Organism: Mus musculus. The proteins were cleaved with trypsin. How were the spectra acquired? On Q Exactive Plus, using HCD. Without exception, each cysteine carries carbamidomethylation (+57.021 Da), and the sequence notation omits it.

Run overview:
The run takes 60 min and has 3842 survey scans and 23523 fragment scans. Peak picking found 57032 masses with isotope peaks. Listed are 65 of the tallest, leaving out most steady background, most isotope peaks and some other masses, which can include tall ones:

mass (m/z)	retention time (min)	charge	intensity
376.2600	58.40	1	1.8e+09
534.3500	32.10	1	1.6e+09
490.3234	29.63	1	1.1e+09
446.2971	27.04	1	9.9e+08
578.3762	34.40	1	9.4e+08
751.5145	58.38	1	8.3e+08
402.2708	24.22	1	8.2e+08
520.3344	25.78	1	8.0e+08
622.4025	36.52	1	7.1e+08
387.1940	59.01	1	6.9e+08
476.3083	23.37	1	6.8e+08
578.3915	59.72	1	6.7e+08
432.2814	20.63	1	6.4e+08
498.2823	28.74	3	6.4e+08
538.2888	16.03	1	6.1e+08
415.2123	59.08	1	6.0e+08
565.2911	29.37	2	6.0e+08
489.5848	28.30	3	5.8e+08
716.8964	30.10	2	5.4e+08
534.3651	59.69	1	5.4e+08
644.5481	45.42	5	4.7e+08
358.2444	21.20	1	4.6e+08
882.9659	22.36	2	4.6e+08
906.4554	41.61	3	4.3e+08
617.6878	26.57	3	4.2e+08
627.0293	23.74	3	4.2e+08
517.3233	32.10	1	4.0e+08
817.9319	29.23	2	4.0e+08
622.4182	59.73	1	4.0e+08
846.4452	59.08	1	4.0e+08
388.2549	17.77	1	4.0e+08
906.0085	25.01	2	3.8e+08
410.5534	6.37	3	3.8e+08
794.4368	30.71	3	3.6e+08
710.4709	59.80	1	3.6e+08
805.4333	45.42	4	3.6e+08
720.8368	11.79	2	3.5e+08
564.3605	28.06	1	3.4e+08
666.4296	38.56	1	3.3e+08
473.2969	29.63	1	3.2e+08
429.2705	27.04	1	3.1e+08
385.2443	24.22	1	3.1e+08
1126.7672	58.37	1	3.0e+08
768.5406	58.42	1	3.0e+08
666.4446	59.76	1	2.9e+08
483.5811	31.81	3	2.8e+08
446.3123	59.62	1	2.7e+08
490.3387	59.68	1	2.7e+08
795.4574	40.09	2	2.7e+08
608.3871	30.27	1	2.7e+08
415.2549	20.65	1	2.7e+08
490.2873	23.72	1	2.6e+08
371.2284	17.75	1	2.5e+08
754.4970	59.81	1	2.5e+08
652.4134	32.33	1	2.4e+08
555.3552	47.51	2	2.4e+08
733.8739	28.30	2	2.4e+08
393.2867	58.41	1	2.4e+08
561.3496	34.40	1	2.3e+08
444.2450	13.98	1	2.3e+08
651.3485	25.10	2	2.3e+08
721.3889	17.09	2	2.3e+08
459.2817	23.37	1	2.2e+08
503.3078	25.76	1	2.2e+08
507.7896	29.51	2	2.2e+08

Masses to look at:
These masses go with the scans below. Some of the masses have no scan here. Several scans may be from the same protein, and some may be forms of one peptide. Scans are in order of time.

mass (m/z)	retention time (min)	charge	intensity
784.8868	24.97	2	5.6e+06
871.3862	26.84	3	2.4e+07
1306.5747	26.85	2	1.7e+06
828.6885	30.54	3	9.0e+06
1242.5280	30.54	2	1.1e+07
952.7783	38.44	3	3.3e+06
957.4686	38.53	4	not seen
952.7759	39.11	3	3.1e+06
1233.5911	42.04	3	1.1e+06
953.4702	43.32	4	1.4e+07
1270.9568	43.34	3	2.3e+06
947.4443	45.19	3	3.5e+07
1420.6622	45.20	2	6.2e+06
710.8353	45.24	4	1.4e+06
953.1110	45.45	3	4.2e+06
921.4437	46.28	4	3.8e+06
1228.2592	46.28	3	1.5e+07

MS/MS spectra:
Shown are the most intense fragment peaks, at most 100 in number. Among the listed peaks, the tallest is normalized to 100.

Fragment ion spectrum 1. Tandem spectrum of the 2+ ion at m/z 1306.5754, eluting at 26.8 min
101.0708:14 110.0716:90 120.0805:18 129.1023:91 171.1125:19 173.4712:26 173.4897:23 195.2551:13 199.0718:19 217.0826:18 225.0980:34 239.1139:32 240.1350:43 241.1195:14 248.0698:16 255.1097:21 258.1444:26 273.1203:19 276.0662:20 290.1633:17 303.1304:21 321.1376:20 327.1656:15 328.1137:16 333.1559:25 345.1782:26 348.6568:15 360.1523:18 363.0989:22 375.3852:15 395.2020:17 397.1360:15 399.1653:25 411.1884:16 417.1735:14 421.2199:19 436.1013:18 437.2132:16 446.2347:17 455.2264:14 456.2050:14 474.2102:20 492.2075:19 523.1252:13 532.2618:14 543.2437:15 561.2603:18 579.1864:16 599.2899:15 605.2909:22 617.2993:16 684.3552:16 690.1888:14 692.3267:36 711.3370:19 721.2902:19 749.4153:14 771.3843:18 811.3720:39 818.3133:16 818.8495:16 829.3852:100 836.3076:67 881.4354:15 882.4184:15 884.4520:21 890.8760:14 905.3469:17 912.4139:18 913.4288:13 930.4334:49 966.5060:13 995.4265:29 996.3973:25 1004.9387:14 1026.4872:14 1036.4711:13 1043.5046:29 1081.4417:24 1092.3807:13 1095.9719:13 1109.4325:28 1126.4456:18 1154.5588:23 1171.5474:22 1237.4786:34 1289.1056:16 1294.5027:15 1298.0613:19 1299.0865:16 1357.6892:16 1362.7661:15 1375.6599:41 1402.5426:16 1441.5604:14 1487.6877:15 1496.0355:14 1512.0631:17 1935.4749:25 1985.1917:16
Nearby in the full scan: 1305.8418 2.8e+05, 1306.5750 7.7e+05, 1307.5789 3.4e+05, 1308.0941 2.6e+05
Top candidate: KESESCDCLQGFQLTHSLGGGTGSG
Probability: 0.99
Fragment ions: 101.0708: imm. Q; 110.0716: imm. H; 120.0805: imm. F; 171.1125: int LG; 199.0718: int ES-18; 217.0826: int ES; 225.0980: int HS; 239.1139: int TH; 240.1350: b2-18; 241.1195: b2-17; 248.0698: int SC; 258.1444: b2; 273.1203: int GGGT; 276.0662: int CD; 303.1304: y4-18; 321.1376: y4; 327.1656: b3-18; 333.1559: int QGF; 345.1782: b3; 360.1523: y5-18; 363.0989: int SCD; 395.2020: int HSLG; 417.1735: y6-18; 456.2050: b4-18; 474.2102: b4; 492.2075: y7; 523.1252: int SCDC; 543.2437: b5-18; 561.2603: b5; 605.2909: y8; 692.3267: y9; 721.2902: b6; 811.3720: y10-18; 818.3133: b7-18; 829.3852: y10; 836.3076: b7; 912.4139: y11-18; 930.4334: y11; 995.4265: b17-18(2+); 1043.5046: y12; 1092.3807: b9-17; 1109.4325: b9; 1154.5588: y13-17; 1171.5474: y13; 1237.4786: b10; 1294.5027: b11; 1298.0613: precursor-17(2+); 1375.6599: y15; 1441.5604: b12

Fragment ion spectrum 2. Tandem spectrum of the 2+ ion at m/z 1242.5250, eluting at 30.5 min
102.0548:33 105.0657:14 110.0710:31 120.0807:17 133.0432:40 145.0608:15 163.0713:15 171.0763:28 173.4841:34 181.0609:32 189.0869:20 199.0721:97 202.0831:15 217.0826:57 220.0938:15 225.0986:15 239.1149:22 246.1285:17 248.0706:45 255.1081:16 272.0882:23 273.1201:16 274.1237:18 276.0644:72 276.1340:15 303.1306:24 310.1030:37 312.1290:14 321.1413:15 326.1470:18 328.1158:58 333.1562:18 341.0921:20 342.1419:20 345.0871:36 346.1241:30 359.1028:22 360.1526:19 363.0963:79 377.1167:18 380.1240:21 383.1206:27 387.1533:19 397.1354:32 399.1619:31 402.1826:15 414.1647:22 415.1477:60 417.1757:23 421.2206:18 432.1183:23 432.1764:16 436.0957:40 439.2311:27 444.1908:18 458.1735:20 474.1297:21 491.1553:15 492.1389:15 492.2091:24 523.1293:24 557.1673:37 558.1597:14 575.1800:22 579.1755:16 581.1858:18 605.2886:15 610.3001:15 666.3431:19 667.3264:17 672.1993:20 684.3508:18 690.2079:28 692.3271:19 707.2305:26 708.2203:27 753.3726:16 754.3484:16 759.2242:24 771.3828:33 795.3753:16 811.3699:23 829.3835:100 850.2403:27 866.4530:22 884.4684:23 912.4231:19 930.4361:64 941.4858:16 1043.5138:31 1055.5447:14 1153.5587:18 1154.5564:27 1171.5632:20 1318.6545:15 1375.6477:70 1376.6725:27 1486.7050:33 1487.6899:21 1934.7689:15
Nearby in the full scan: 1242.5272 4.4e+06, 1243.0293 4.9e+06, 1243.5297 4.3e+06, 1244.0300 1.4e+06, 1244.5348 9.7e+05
Compared with scan 1, the neutral mass is about 128.10 Da lighter. Recurring here: that scan's y7, y8, y9, y10, y11, y12, y13 and y15. Shifted by that mass: scan 1's b3 to 217.0826 (b2 here), b7 to 708.2203 (b6 here).
Top candidate: ESESCDCLQGFQLTHSLGGGTGSG
Probability: 0.99
Fragment ions: 102.0548: a1; 110.0710: imm. H; 120.0807: imm. F; 133.0432: imm. C(cam); 145.0608: y2-18; 163.0713: y2; 189.0869: a2; 199.0721: b2-18; 202.0831: y3-18; 217.0826: b2; 220.0938: y3; 225.0986: int HS; 239.1149: int TH; 246.1285: int CL-28; 248.0706: int SC; 273.1201: int GGGT; 274.1237: int CL; 276.0644: int CD; 276.1340: int FQ; 303.1306: y4-18; 321.1413: y4; 326.1470: int THS; 328.1158: b3-18; 333.1562: int QGF; 345.0871: int SCD-18; 346.1241: b3; 359.1028: int ESC-18; 360.1526: y5-18; 363.0963: int SCD; 377.1167: int ESC; 402.1826: int CLQ; 415.1477: b4-18; 417.1757: y6-18; 436.0957: int CDC; 439.2311: int LTHS; 492.1389: int ESCD; 492.2091: y7; 523.1293: int SCDC; 575.1800: b5-18; 605.2886: y8; 690.2079: b6-18; 692.3271: y9; 708.2203: b6; 811.3699: y10-18; 829.3835: y10; 850.2403: b7-18; 912.4231: y11-18; 930.4361: y11; 1043.5138: y12; 1153.5587: y13-18; 1154.5564: y13-17; 1171.5632: y13; 1318.6545: y14; 1375.6477: y15; 1486.7050: y16-17

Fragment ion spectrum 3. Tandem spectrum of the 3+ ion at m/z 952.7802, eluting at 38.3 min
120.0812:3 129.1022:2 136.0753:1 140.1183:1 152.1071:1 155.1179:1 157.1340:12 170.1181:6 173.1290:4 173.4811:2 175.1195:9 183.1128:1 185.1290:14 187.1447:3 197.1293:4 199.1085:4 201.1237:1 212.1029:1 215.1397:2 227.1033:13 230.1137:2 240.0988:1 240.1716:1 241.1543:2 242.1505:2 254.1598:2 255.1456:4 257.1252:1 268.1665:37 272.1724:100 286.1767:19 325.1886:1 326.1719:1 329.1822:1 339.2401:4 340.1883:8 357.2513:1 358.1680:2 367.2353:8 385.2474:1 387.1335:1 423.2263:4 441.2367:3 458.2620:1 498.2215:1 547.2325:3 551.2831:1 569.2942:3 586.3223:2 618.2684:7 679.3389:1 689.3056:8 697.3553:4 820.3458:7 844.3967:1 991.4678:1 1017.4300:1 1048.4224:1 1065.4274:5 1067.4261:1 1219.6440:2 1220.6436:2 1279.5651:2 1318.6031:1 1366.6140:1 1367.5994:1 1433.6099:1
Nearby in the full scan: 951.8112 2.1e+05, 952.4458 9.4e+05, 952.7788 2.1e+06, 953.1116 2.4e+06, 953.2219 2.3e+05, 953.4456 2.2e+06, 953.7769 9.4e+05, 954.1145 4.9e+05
Top candidate: ALTVPELTQQM(ox)FDSK(hib)NMMAACDPR
Probability: 0.85
Fragment ions: 120.0812: imm. F; 157.1340: a2; 173.1290: int TV-28; 175.1195: y1; 183.1128: int TV-18; 185.1290: b2; 187.1447: int LT-28; 197.1293: int VP; 199.1085: int PE-28; 201.1237: int TV; 212.1029: int TQ-18; 215.1397: int LT; 227.1033: int PE; 230.1137: int TQ; 254.1598: y2-18; 255.1456: y2-17; 257.1252: int QQ; 268.1665: b3-18; 272.1724: y2; 286.1767: b3; 326.1719: int VPE; 329.1822: int K(hib)N; 340.1883: int PEL; 357.2513: a4; 367.2353: b4-18; 385.2474: b4; 441.2367: int PELT; 547.2325: y4; 569.2942: int PELTQ; 618.2684: y5; 689.3056: y6; 697.3553: int PELTQQ; 820.3458: y7; 1065.4274: y9; 1279.5651: y10

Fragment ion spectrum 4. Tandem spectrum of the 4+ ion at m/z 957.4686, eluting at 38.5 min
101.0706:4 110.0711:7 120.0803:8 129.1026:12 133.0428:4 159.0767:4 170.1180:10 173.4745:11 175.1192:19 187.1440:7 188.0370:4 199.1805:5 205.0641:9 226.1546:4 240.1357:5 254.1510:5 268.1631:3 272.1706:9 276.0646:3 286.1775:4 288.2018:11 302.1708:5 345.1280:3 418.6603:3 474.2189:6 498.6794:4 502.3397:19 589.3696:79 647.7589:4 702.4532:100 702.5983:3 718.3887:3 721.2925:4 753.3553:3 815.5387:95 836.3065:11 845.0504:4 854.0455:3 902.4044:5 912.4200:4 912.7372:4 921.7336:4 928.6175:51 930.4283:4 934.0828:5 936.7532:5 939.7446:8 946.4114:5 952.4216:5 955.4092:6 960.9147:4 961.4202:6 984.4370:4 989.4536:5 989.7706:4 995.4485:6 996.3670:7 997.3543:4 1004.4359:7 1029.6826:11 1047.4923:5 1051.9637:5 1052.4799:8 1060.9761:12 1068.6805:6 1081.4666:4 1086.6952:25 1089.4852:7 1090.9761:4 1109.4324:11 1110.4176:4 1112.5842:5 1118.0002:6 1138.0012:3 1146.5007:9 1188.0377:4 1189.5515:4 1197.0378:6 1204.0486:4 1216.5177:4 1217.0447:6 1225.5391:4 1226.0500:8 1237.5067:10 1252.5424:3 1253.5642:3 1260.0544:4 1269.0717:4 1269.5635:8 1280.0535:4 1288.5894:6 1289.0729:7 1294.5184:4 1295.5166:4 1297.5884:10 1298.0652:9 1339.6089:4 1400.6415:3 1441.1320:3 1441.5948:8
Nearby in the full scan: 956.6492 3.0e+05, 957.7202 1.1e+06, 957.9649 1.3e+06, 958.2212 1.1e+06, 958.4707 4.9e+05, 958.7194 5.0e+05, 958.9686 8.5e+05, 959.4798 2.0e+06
Compared with scan 1, this peptide measures about 1214.71 Da heavier. The peaks in common include that scan's b4, b6, b7, b9 and b11.
Top candidate: KESESCDCLQGFQLTHSLGGGTGSGM(ox)GTLLISK(hib)IR
Probability: 0.90
Fragment ions: 101.0706: imm. Q; 110.0711: imm. H; 120.0803: imm. F; 133.0428: imm. C(cam); 159.0767: int GT; 175.1192: y1; 205.0641: int GM(ox); 240.1357: b2-18; 276.0646: int CD; 286.1775: y4-18(2+); 288.2018: y2; 302.1708: int SK(hib); 418.6603: b7(2+); 474.2189: b4; 498.6794: b8(2+); 502.3397: y3; 589.3696: y4; 647.7589: b11(2+); 702.4532: y5; 721.2925: b6; 815.5387: y6; 836.3065: b7; 928.6175: y7; 952.4216: b16-17(2+); 960.9147: b16(2+); 961.4202: b16(2+) 13C; 995.4485: b17-18(2+); 1004.4359: b17(2+); 1029.6826: y8; 1051.9637: b18-18(2+); 1052.4799: b18-17(2+); 1060.9761: b18(2+); 1068.6805: y9-18; 1086.6952: y9; 1089.4852: b19(2+); 1109.4324: b9; 1118.0002: b20(2+); 1138.0012: b21-17(2+); 1146.5007: b21(2+); 1188.0377: b22-18(2+); 1197.0378: b22(2+); 1216.5177: b23-18(2+); 1217.0447: b23-17(2+); 1225.5391: b23(2+); 1226.0500: b23(2+) 13C; 1237.5067: b10; 1260.0544: b24-18(2+); 1269.0717: b24(2+); 1269.5635: b24(2+) 13C; 1288.5894: b25-18(2+); 1289.0729: b25-17(2+); 1294.5184: b11; 1295.5166: b11 13C; 1297.5884: b25(2+); 1441.1320: b28-18(2+); 1441.5948: b12

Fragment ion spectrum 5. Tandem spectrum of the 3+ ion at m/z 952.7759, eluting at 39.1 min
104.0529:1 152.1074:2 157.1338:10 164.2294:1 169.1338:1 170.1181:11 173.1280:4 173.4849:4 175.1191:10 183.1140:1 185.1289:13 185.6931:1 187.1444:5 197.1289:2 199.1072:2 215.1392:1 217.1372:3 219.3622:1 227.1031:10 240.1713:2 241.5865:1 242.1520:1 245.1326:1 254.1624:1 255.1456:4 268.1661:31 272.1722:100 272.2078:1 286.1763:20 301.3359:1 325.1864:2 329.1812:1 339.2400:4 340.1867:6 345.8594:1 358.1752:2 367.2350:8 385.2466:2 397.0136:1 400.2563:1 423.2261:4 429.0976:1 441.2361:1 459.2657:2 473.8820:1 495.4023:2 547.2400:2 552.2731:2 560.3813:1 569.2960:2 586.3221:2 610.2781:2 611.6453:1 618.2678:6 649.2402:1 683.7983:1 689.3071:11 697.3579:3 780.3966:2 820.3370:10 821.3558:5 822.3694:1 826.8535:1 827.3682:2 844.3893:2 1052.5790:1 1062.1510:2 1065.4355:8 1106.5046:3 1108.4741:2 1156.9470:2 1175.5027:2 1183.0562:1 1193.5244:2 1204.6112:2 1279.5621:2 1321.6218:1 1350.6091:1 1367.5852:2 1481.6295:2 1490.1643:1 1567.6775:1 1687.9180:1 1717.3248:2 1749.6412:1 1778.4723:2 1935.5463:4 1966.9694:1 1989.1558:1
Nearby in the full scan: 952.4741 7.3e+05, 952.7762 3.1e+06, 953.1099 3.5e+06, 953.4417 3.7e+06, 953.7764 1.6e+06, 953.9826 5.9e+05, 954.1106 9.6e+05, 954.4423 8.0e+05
Same precursor as scan 3. The peaks in common include scan 3's y1, y2, y4, y5, y6, y7, y9 and y10.
Top candidate: ALTVPELTQQM(ox)FDSK(hib)NMMAACDPR
Probability: 0.75
Fragment ions: 104.0529: imm. M; 157.1338: a2; 169.1338: int VP-28; 175.1191: y1; 185.1289: b2; 187.1444: int LT-28; 197.1289: int VP; 199.1072: int PE-28; 215.1392: int LT; 227.1031: int PE; 254.1624: y2-18; 255.1456: y2-17; 268.1661: b3-18; 272.1722: y2; 286.1763: b3; 329.1812: int K(hib)N; 340.1867: int PEL; 358.1752: int TQQ; 367.2350: b4-18; 385.2466: b4; 441.2361: int PELT; 547.2400: y4; 569.2960: int PELTQ; 618.2678: y5; 683.7983: y11(2+); 689.3071: y6; 697.3579: int PELTQQ; 820.3370: y7; 1065.4355: y9; 1279.5621: y10; 1481.6295: y12

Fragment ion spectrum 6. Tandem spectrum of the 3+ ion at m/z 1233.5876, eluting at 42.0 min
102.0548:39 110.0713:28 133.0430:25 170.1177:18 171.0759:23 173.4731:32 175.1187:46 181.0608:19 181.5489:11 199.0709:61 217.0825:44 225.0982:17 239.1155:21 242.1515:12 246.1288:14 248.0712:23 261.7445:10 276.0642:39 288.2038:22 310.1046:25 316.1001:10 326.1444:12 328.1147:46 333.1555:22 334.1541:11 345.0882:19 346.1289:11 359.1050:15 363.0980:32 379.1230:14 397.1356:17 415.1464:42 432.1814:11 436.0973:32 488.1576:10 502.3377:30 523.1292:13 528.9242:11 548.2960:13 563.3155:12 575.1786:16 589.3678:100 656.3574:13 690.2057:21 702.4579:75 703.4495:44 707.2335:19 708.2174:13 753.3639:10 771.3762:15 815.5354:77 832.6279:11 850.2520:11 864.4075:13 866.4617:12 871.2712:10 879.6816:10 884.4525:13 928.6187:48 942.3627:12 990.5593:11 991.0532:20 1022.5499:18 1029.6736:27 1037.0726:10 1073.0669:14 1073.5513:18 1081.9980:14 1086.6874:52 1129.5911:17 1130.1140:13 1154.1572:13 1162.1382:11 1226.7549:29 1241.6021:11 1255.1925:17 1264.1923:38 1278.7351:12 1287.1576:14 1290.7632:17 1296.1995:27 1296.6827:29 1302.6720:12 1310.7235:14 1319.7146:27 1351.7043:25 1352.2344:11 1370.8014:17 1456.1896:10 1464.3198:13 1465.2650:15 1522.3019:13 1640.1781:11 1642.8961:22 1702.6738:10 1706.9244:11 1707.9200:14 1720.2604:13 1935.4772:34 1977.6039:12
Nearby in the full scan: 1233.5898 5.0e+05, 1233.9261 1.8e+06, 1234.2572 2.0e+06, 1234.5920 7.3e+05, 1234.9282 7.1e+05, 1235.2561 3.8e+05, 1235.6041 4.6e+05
Compared with scan 4, this peptide measures about 128.10 Da lighter. Recurring here: scan 4's y2, y3, y4, y5, y6, y7, y8 and y9. Shifted by that mass: scan 4's b7 to 708.2174 (b6 here).
Top candidate: ESESCDCLQGFQLTHSLGGGTGSGM(ox)GTLLISK(hib)IR
Probability: 0.90
Fragment ions: 102.0548: a1; 110.0713: imm. H; 133.0430: imm. C(cam); 175.1187: y1; 199.0709: b2-18; 217.0825: b2; 225.0982: int HS; 239.1155: int TH; 242.1515: int LQ; 248.0712: int SC; 276.0642: int CD; 288.2038: y2; 326.1444: int THS; 328.1147: b3-18; 333.1555: int QGF; 345.0882: int SCD-18; 346.1289: b3; 363.0980: int SCD; 415.1464: b4-18; 436.0973: int CDC; 502.3377: y3; 523.1292: int SCDC; 575.1786: b5-18; 589.3678: y4; 690.2057: b6-18; 702.4579: y5; 708.2174: b6; 815.5354: y6; 928.6187: y7; 1022.5499: y20(2+); 1029.6736: y8; 1073.0669: y21(2+); 1086.6874: y9; 1129.5911: y22(2+); 1226.7549: y11-64; 1287.1576: y25-17(2+); 1290.7632: y11; 1370.8014: y13-64; 1706.9244: y17; 1707.9200: y17 13C

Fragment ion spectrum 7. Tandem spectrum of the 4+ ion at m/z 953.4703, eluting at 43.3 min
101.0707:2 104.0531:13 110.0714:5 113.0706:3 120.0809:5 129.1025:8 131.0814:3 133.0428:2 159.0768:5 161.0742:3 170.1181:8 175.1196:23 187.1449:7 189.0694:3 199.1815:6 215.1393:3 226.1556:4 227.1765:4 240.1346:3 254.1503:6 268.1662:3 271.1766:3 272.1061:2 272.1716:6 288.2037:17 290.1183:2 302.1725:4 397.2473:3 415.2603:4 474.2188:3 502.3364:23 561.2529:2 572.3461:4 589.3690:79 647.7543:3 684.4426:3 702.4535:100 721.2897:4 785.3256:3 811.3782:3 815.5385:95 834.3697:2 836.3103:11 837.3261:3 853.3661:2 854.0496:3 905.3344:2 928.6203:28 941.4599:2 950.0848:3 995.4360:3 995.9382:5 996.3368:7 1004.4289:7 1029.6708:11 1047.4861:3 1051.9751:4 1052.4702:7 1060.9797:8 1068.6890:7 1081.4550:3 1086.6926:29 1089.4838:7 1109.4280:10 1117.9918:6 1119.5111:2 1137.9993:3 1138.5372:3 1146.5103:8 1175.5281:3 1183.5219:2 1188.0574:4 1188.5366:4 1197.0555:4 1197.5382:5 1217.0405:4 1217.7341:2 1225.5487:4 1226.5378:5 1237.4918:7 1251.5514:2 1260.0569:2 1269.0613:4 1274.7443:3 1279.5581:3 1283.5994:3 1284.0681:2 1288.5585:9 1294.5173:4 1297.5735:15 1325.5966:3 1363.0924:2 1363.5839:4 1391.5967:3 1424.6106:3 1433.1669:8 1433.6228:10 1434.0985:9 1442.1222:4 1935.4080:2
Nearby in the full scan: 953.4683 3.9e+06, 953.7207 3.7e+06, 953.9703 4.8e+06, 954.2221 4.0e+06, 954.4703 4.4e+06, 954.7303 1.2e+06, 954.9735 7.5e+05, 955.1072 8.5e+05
Against scan 4, this peptide measures about 15.99 Da lighter. Recurring here: scan 4's y2, y3, y4, y5, y6, y7, y8 and y9.
Top candidate: KESESCDCLQGFQLTHSLGGGTGSGMGTLLISK(hib)IR
Probability: 0.90
Fragment ions: 101.0707: imm. Q; 104.0531: imm. M; 110.0714: imm. H; 120.0809: imm. F; 131.0814: int GT-28; 133.0428: imm. C(cam); 159.0768: int GT; 161.0742: int GM-28; 175.1196: y1; 187.1449: int LT-28; 189.0694: int GM; 199.1815: int LL-28; 215.1393: int LT; 227.1765: int LL; 240.1346: b2-18; 271.1766: y2-17; 272.1061: int MGT-18; 288.2037: y2; 290.1183: int MGT; 302.1725: int SK(hib); 474.2188: b4; 502.3364: y3; 561.2529: b5; 572.3461: y4-17; 589.3690: y4; 647.7543: b11(2+); 684.4426: y5-18; 702.4535: y5; 721.2897: b6; 785.3256: b13(2+); 815.5385: y6; 836.3103: b7; 928.6203: y7; 995.4360: b17-18(2+); 995.9382: b17-18(2+) 13C; 996.3368: b8; 1004.4289: b17(2+); 1029.6708: y8; 1051.9751: b18-18(2+); 1052.4702: b18-17(2+); 1060.9797: b18(2+); 1068.6890: y9-18; 1086.6926: y9; 1089.4838: b19(2+); 1109.4280: b9; 1117.9918: b20(2+); 1137.9993: b21-17(2+); 1146.5103: b21(2+); 1188.5366: b22-17(2+); 1217.0405: b23-17(2+); 1217.7341: y10; 1225.5487: b23(2+); 1237.4918: b10; 1260.0569: b24-18(2+); 1269.0613: b24(2+); 1274.7443: y11; 1288.5585: b25-18(2+); 1294.5173: b11; 1297.5735: b25(2+); 1363.0924: b26(2+); 1363.5839: b26(2+) 13C; 1391.5967: b27(2+); 1433.6228: b28-17(2+); 1442.1222: b28(2+)

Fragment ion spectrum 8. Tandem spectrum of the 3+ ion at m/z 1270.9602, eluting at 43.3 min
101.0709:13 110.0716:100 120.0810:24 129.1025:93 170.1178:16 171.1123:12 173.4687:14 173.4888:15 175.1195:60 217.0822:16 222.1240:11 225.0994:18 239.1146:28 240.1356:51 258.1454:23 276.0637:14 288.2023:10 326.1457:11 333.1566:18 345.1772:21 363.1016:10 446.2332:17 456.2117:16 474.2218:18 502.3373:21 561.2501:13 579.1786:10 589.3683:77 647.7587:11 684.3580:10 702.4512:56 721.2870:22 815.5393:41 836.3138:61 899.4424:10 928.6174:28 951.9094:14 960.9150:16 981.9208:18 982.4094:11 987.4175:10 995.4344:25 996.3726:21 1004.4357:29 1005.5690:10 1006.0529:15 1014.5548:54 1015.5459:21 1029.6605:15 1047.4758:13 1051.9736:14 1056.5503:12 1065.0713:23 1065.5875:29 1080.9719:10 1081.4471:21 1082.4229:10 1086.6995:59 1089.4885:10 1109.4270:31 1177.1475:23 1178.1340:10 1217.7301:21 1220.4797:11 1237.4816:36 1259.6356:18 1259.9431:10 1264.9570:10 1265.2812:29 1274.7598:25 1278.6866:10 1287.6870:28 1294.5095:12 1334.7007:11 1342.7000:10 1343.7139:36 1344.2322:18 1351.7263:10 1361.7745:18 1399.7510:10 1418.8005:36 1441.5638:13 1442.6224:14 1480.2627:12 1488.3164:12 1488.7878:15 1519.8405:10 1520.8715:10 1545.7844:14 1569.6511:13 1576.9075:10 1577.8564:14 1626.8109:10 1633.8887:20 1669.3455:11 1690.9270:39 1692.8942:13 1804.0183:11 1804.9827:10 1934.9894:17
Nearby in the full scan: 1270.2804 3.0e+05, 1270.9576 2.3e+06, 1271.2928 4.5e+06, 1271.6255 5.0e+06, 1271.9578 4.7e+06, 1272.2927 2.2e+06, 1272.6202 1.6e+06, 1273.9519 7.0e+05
Same neutral mass as scan 7, at another charge and at about the same time. Recurring here: scan 7's y4, y5, y6, y7, y8, y9, y10 and y11.
Top candidate: KESESCDCLQGFQLTHSLGGGTGSGMGTLLISK(hib)IR
Probability: 0.90
Fragment ions: 101.0709: imm. Q; 110.0716: imm. H; 120.0810: imm. F; 171.1123: int LG; 175.1195: y1; 217.0822: int ES; 225.0994: int HS; 239.1146: int TH; 240.1356: b2-18; 258.1454: b2; 276.0637: int CD; 288.2023: y2; 326.1457: int THS; 333.1566: int QGF; 345.1772: b3; 456.2117: b4-18; 474.2218: b4; 502.3373: y3; 561.2501: b5; 589.3683: y4; 647.7587: b11(2+); 702.4512: y5; 721.2870: b6; 815.5393: y6; 836.3138: b7; 928.6174: y7; 951.9094: b16-18(2+); 960.9150: b16(2+); 995.4344: b17-18(2+); 1004.4357: b17(2+); 1006.0529: y20-17(2+); 1014.5548: y20(2+); 1029.6605: y8; 1051.9736: b18-18(2+); 1056.5503: y21-17(2+); 1065.0713: y21(2+); 1080.9719: b19-17(2+); 1086.6995: y9; 1089.4885: b19(2+); 1109.4270: b9; 1177.1475: y23-17(2+); 1217.7301: y10; 1220.4797: b10-17; 1237.4816: b10; 1264.9570: precursor-18(3+); 1265.2812: precursor-17(3+); 1274.7598: y11; 1278.6866: y25-18(2+); 1287.6870: y25(2+); 1294.5095: b11; 1342.7000: y26-18(2+); 1351.7263: y26(2+); 1361.7745: y12; 1399.7510: y27-17(2+); 1418.8005: y13; 1441.5638: b12; 1519.8405: y14; 1545.7844: y29(2+); 1569.6511: b13; 1633.8887: y16; 1669.3455: y31(2+); 1690.9270: y17; 1804.0183: y18

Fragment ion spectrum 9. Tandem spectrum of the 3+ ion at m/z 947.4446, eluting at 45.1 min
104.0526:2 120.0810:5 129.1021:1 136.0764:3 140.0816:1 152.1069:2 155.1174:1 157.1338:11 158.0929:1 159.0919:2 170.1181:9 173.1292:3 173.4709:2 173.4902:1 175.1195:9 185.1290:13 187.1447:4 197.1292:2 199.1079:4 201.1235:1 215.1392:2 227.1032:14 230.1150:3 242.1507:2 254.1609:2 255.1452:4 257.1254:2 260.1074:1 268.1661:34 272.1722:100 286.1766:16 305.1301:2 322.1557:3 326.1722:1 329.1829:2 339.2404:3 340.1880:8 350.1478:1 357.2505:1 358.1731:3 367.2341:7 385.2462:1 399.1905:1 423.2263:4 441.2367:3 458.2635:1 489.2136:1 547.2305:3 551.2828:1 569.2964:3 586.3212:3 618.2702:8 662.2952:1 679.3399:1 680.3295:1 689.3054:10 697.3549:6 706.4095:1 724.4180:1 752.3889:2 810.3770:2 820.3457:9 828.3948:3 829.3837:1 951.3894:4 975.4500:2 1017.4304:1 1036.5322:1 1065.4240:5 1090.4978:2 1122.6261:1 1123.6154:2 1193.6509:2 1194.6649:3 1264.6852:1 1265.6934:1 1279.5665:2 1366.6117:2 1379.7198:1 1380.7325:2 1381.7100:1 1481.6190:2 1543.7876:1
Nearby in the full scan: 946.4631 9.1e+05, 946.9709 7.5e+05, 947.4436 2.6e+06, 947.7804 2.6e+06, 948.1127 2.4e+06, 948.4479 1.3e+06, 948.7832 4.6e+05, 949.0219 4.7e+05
Relative to scan 3, the neutral mass is about 16.01 Da lighter. The peaks in common include scan 3's y1, y2, y4, y5, y6, y7, y9 and y10.
Top candidate: ALTVPELTQQMFDSK(hib)NMMAACDPR
Probability: 0.90
Fragment ions: 104.0526: imm. M; 120.0810: imm. F; 157.1338: a2; 158.0929: y1-17; 173.1292: int TV-28; 175.1195: y1; 185.1290: b2; 187.1447: int LT-28; 197.1292: int VP; 199.1079: int PE-28; 201.1235: int TV; 215.1392: int LT; 227.1032: int PE; 230.1150: int TQ; 254.1609: y2-18; 255.1452: y2-17; 257.1254: int QQ; 260.1074: int QM; 268.1661: b3-18; 272.1722: y2; 286.1766: b3; 326.1722: int VPE; 329.1829: int K(hib)N; 340.1880: int PEL; 357.2505: a4; 358.1731: int TQQ; 367.2341: b4-18; 385.2462: b4; 441.2367: int PELT; 489.2136: int TQQM; 547.2305: y4; 569.2964: int PELTQ; 618.2702: y5; 689.3054: y6; 697.3549: int PELTQQ; 706.4095: b7-18; 820.3457: y7; 951.3894: y8; 1065.4240: y9; 1279.5665: y10; 1481.6190: y12

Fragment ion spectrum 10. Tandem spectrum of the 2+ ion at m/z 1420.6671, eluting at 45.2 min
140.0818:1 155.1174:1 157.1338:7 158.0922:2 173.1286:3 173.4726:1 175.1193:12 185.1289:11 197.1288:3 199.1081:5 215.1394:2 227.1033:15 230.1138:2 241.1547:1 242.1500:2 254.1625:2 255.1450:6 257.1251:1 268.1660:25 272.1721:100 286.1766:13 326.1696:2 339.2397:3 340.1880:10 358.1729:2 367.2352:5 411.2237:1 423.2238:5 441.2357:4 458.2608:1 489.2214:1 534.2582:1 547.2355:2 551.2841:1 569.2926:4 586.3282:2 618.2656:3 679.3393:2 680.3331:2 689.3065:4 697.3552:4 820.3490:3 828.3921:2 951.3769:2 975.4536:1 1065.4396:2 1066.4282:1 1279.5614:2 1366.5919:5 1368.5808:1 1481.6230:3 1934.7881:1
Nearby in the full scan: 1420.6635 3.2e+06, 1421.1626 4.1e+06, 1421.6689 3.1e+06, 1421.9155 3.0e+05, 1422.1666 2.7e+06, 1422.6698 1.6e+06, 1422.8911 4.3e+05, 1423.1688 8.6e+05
Same neutral mass as scan 9, in a different charge state and at about the same time. Recurring here: that scan's y4, y5, y6, y7, y8, y9, y10 and y12.
Top candidate: ALTVPELTQQMFDSK(hib)NMMAACDPR
Probability: 0.90
Fragment ions: 157.1338: a2; 158.0922: y1-17; 175.1193: y1; 185.1289: b2; 197.1288: int VP; 199.1081: int PE-28; 215.1394: int LT; 227.1033: int PE; 230.1138: int TQ; 254.1625: y2-18; 255.1450: y2-17; 257.1251: int QQ; 268.1660: b3-18; 272.1721: y2; 286.1766: b3; 326.1696: int VPE; 340.1880: int PEL; 358.1729: int TQQ; 367.2352: b4-18; 441.2357: int PELT; 547.2355: y4; 569.2926: int PELTQ; 618.2656: y5; 689.3065: y6; 697.3552: int PELTQQ; 820.3490: y7; 951.3769: y8; 1065.4396: y9; 1279.5614: y10; 1366.5919: y11; 1481.6230: y12

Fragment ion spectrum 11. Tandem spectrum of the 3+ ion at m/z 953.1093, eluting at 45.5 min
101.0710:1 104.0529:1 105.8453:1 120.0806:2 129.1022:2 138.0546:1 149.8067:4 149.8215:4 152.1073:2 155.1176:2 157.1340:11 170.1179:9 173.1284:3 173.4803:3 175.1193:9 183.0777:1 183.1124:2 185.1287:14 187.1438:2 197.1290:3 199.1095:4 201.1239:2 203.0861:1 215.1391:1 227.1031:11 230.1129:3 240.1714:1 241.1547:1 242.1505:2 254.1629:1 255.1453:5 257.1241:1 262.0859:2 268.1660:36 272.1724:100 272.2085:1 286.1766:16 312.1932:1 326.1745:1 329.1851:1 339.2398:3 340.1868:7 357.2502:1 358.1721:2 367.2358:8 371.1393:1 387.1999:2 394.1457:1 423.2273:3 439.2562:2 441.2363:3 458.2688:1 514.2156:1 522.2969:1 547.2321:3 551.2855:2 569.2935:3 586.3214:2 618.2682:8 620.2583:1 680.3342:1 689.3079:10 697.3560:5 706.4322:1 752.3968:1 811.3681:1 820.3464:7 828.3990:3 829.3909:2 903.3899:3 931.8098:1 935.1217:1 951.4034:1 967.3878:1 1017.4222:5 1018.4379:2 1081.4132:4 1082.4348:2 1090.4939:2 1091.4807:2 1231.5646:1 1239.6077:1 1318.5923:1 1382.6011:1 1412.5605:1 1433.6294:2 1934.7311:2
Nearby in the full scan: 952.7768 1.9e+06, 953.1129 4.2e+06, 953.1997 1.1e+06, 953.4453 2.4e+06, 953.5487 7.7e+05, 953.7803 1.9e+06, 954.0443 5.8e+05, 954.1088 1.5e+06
Top candidate: ALTVPELTQQMFDSK(hib)NM(ox)MAACDPR picked at isotope +1
Probability: 0.85
Fragment ions: 101.0710: imm. Q; 104.0529: imm. M; 120.0806: imm. F; 157.1340: a2; 173.1284: int TV-28; 175.1193: y1; 183.1124: int TV-18; 185.1287: b2; 187.1438: int LT-28; 197.1290: int VP; 199.1095: int PE-28; 201.1239: int TV; 203.0861: int MA; 215.1391: int LT; 227.1031: int PE; 230.1129: int TQ; 254.1629: y2-18; 255.1453: y2-17; 257.1241: int QQ; 262.0859: int NM(ox); 268.1660: b3-18; 272.1724: y2; 286.1766: b3; 326.1745: int VPE; 329.1851: int K(hib)N; 340.1868: int PEL; 358.1721: int TQQ; 367.2358: b4-18; 387.1999: y3; 394.1457: int MFD; 439.2562: int VPEL; 441.2363: int PELT; 547.2321: y4; 569.2935: int PELTQ; 618.2682: y5; 689.3079: y6; 697.3560: int PELTQQ; 820.3464: y7; 903.3899: y8-64; 967.3878: y8; 1017.4222: y9-64; 1231.5646: y10-64; 1318.5923: y11-64; 1382.6011: y11

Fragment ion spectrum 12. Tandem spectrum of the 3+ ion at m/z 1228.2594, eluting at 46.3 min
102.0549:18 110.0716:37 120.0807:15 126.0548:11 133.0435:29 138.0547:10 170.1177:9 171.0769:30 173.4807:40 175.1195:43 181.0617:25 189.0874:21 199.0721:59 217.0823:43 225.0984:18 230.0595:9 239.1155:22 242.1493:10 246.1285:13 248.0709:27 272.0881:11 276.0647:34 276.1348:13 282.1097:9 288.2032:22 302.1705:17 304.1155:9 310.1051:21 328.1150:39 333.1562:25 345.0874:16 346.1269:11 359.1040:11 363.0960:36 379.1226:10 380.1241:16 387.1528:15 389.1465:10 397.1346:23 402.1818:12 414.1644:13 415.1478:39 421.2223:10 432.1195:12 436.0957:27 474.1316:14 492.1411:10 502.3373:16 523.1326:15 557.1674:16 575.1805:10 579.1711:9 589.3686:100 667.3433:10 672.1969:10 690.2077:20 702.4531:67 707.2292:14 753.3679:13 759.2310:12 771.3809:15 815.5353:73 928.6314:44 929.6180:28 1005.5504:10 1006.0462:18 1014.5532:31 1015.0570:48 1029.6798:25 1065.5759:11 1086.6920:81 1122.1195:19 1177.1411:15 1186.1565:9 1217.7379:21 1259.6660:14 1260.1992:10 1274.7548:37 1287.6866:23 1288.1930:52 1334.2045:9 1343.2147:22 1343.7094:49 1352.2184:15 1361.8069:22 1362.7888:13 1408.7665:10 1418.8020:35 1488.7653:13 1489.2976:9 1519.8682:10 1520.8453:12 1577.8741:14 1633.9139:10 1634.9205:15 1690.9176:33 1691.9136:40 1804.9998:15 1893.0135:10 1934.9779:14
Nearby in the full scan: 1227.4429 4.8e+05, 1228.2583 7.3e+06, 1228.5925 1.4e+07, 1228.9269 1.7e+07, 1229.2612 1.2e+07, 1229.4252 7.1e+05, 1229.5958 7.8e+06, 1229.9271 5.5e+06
Against scan 6, this peptide measures about 15.98 Da lighter. Shared peaks include that scan's y2, y3, y4, y5, y6, y7, y8 and y9. Shifted by that mass, divided by the ion's charge: that scan's y11 to 1274.7548, y17 to 1690.9176, y20(2+) to 1014.5532.
Top candidate: ESESCDCLQGFQLTHSLGGGTGSGMGTLLISK(hib)IR
Probability: 0.90
Fragment ions: 102.0549: a1; 110.0716: imm. H; 120.0807: imm. F; 133.0435: imm. C(cam); 175.1195: y1; 189.0874: a2; 199.0721: b2-18; 217.0823: b2; 225.0984: int HS; 230.0595: int SC-18; 239.1155: int TH; 242.1493: int LQ; 248.0709: int SC; 276.0647: int CD; 276.1348: int FQ; 288.2032: y2; 302.1705: int SK(hib); 304.1155: int SES; 328.1150: b3-18; 333.1562: int QGF; 345.0874: int SCD-18; 346.1269: b3; 363.0960: int SCD; 402.1818: int CLQ; 415.1478: b4-18; 436.0957: int CDC; 492.1411: int ESCD; 502.3373: y3; 523.1326: int SCDC; 575.1805: b5-18; 589.3686: y4; 690.2077: b6-18; 702.4531: y5; 815.5353: y6; 928.6314: y7; 1005.5504: y20-18(2+); 1006.0462: y20-17(2+); 1014.5532: y20(2+); 1015.0570: y20(2+) 13C; 1029.6798: y8; 1086.6920: y9; 1177.1411: y23-17(2+); 1217.7379: y10; 1274.7548: y11; 1287.6866: y25(2+); 1288.1930: y25(2+) 13C; 1343.2147: y26-17(2+); 1343.7094: y26-17(2+) 13C; 1361.8069: y12; 1418.8020: y13; 1519.8682: y14; 1633.9139: y16; 1634.9205: y16 13C; 1690.9176: y17; 1691.9136: y17 13C

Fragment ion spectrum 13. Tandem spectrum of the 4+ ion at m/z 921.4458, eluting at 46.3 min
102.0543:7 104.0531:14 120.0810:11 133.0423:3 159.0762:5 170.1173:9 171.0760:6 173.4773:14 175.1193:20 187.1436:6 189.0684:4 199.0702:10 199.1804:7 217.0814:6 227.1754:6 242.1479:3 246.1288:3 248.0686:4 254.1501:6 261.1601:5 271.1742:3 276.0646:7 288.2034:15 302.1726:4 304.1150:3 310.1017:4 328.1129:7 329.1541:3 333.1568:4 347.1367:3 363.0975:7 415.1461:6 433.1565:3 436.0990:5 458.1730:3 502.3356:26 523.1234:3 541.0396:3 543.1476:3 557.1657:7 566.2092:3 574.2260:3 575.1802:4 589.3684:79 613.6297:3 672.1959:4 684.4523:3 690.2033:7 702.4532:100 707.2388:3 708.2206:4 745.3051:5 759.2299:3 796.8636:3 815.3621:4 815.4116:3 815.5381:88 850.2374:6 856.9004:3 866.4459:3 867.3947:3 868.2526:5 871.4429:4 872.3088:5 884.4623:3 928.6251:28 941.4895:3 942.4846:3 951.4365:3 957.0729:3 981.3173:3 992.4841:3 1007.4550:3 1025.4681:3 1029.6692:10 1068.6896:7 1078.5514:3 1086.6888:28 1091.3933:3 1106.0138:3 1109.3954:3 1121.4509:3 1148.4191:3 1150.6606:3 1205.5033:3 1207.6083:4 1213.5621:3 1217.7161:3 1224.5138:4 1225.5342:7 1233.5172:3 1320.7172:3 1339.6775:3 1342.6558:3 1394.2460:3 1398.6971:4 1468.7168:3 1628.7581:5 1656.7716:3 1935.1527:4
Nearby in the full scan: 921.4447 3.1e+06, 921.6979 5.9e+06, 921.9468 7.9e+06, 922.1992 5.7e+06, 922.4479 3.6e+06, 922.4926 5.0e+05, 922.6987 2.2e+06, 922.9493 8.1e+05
Top candidate: ESESCDCLQGFQLTHSLGGGTGSGMGTLLISK(hib)IR
Probability: 0.40
Fragment ions: 102.0543: a1; 104.0531: imm. M; 120.0810: imm. F; 133.0423: imm. C(cam); 159.0762: int GT; 175.1193: y1; 189.0684: int GM; 199.0702: b2-18; 199.1804: int LL-28; 217.0814: b2; 227.1754: int LL; 248.0686: int SC; 271.1742: y2-17; 276.0646: int CD; 288.2034: y2; 302.1726: int SK(hib); 304.1150: int SES; 328.1129: b3-18; 333.1568: int QGF; 347.1367: int GMGT; 363.0975: int SCD; 415.1461: b4-18; 433.1565: b4; 436.0990: int CDC; 502.3356: y3; 575.1802: b5-18; 589.3684: y4; 690.2033: b6-18; 702.4532: y5; 708.2206: b6; 815.5381: y6; 850.2374: b7-18; 868.2526: b7; 928.6251: y7; 981.3173: b8; 1029.6692: y8; 1068.6896: y9-18; 1086.6888: y9; 1091.3933: b9-18; 1109.3954: b9; 1217.7161: y10; 1224.5138: b24-18(2+); 1233.5172: b24(2+)

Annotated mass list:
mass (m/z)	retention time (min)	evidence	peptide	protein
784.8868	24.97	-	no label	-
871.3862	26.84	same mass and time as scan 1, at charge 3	KESESCDCLQGFQLTHSLGGGTGSG	Tubb2a (or a close relative)
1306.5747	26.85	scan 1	KESESCDCLQGFQLTHSLGGGTGSG	Tubb2a (or a close relative)
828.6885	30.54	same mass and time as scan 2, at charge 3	ESESCDCLQGFQLTHSLGGGTGSG	Tubb2a (or a close relative)
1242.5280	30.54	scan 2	ESESCDCLQGFQLTHSLGGGTGSG	Tubb2a (or a close relative)
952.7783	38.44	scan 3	ALTVPELTQQM(ox)FDSK(hib)NMMAACDPR	Tubb2a (or a close relative)
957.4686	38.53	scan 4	KESESCDCLQGFQLTHSLGGGTGSGM(ox)GTLLISK(hib)IR	Tubb2a (or a close relative)
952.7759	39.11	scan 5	ALTVPELTQQM(ox)FDSK(hib)NMMAACDPR (uncertain)	Tubb2a (or a close relative), if the peptide is right
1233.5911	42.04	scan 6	ESESCDCLQGFQLTHSLGGGTGSGM(ox)GTLLISK(hib)IR	Tubb2a (or a close relative)
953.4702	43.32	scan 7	KESESCDCLQGFQLTHSLGGGTGSGMGTLLISK(hib)IR	Tubb2a (or a close relative)
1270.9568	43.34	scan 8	KESESCDCLQGFQLTHSLGGGTGSGMGTLLISK(hib)IR	Tubb2a (or a close relative)
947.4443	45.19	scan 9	ALTVPELTQQMFDSK(hib)NMMAACDPR	Tubb2a (or a close relative)
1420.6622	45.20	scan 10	ALTVPELTQQMFDSK(hib)NMMAACDPR	Tubb2a (or a close relative)
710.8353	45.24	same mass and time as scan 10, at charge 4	ALTVPELTQQMFDSK(hib)NMMAACDPR	Tubb2a (or a close relative)
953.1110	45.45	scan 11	ALTVPELTQQMFDSK(hib)NM(ox)MAACDPR picked at isotope +1	Tubb2a (or a close relative)
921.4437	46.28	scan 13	ESESCDCLQGFQLTHSLGGGTGSGMGTLLISK(hib)IR (only a guess)	Tubb2a (or a close relative), if the peptide is right
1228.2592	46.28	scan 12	ESESCDCLQGFQLTHSLGGGTGSGMGTLLISK(hib)IR	Tubb2a (or a close relative)

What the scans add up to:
- Scans 1, 2, 3, 4, 6, 7, 8, 9, 10, 11 and 12: 5 peptides of Tubulin beta-2A chain (Tubb2a, Q7TMM9). These scans cover residues 122-156 and 283-306 of its 445 residues. Each could also come from a close relative. Scans 5 and 13 may belong here too.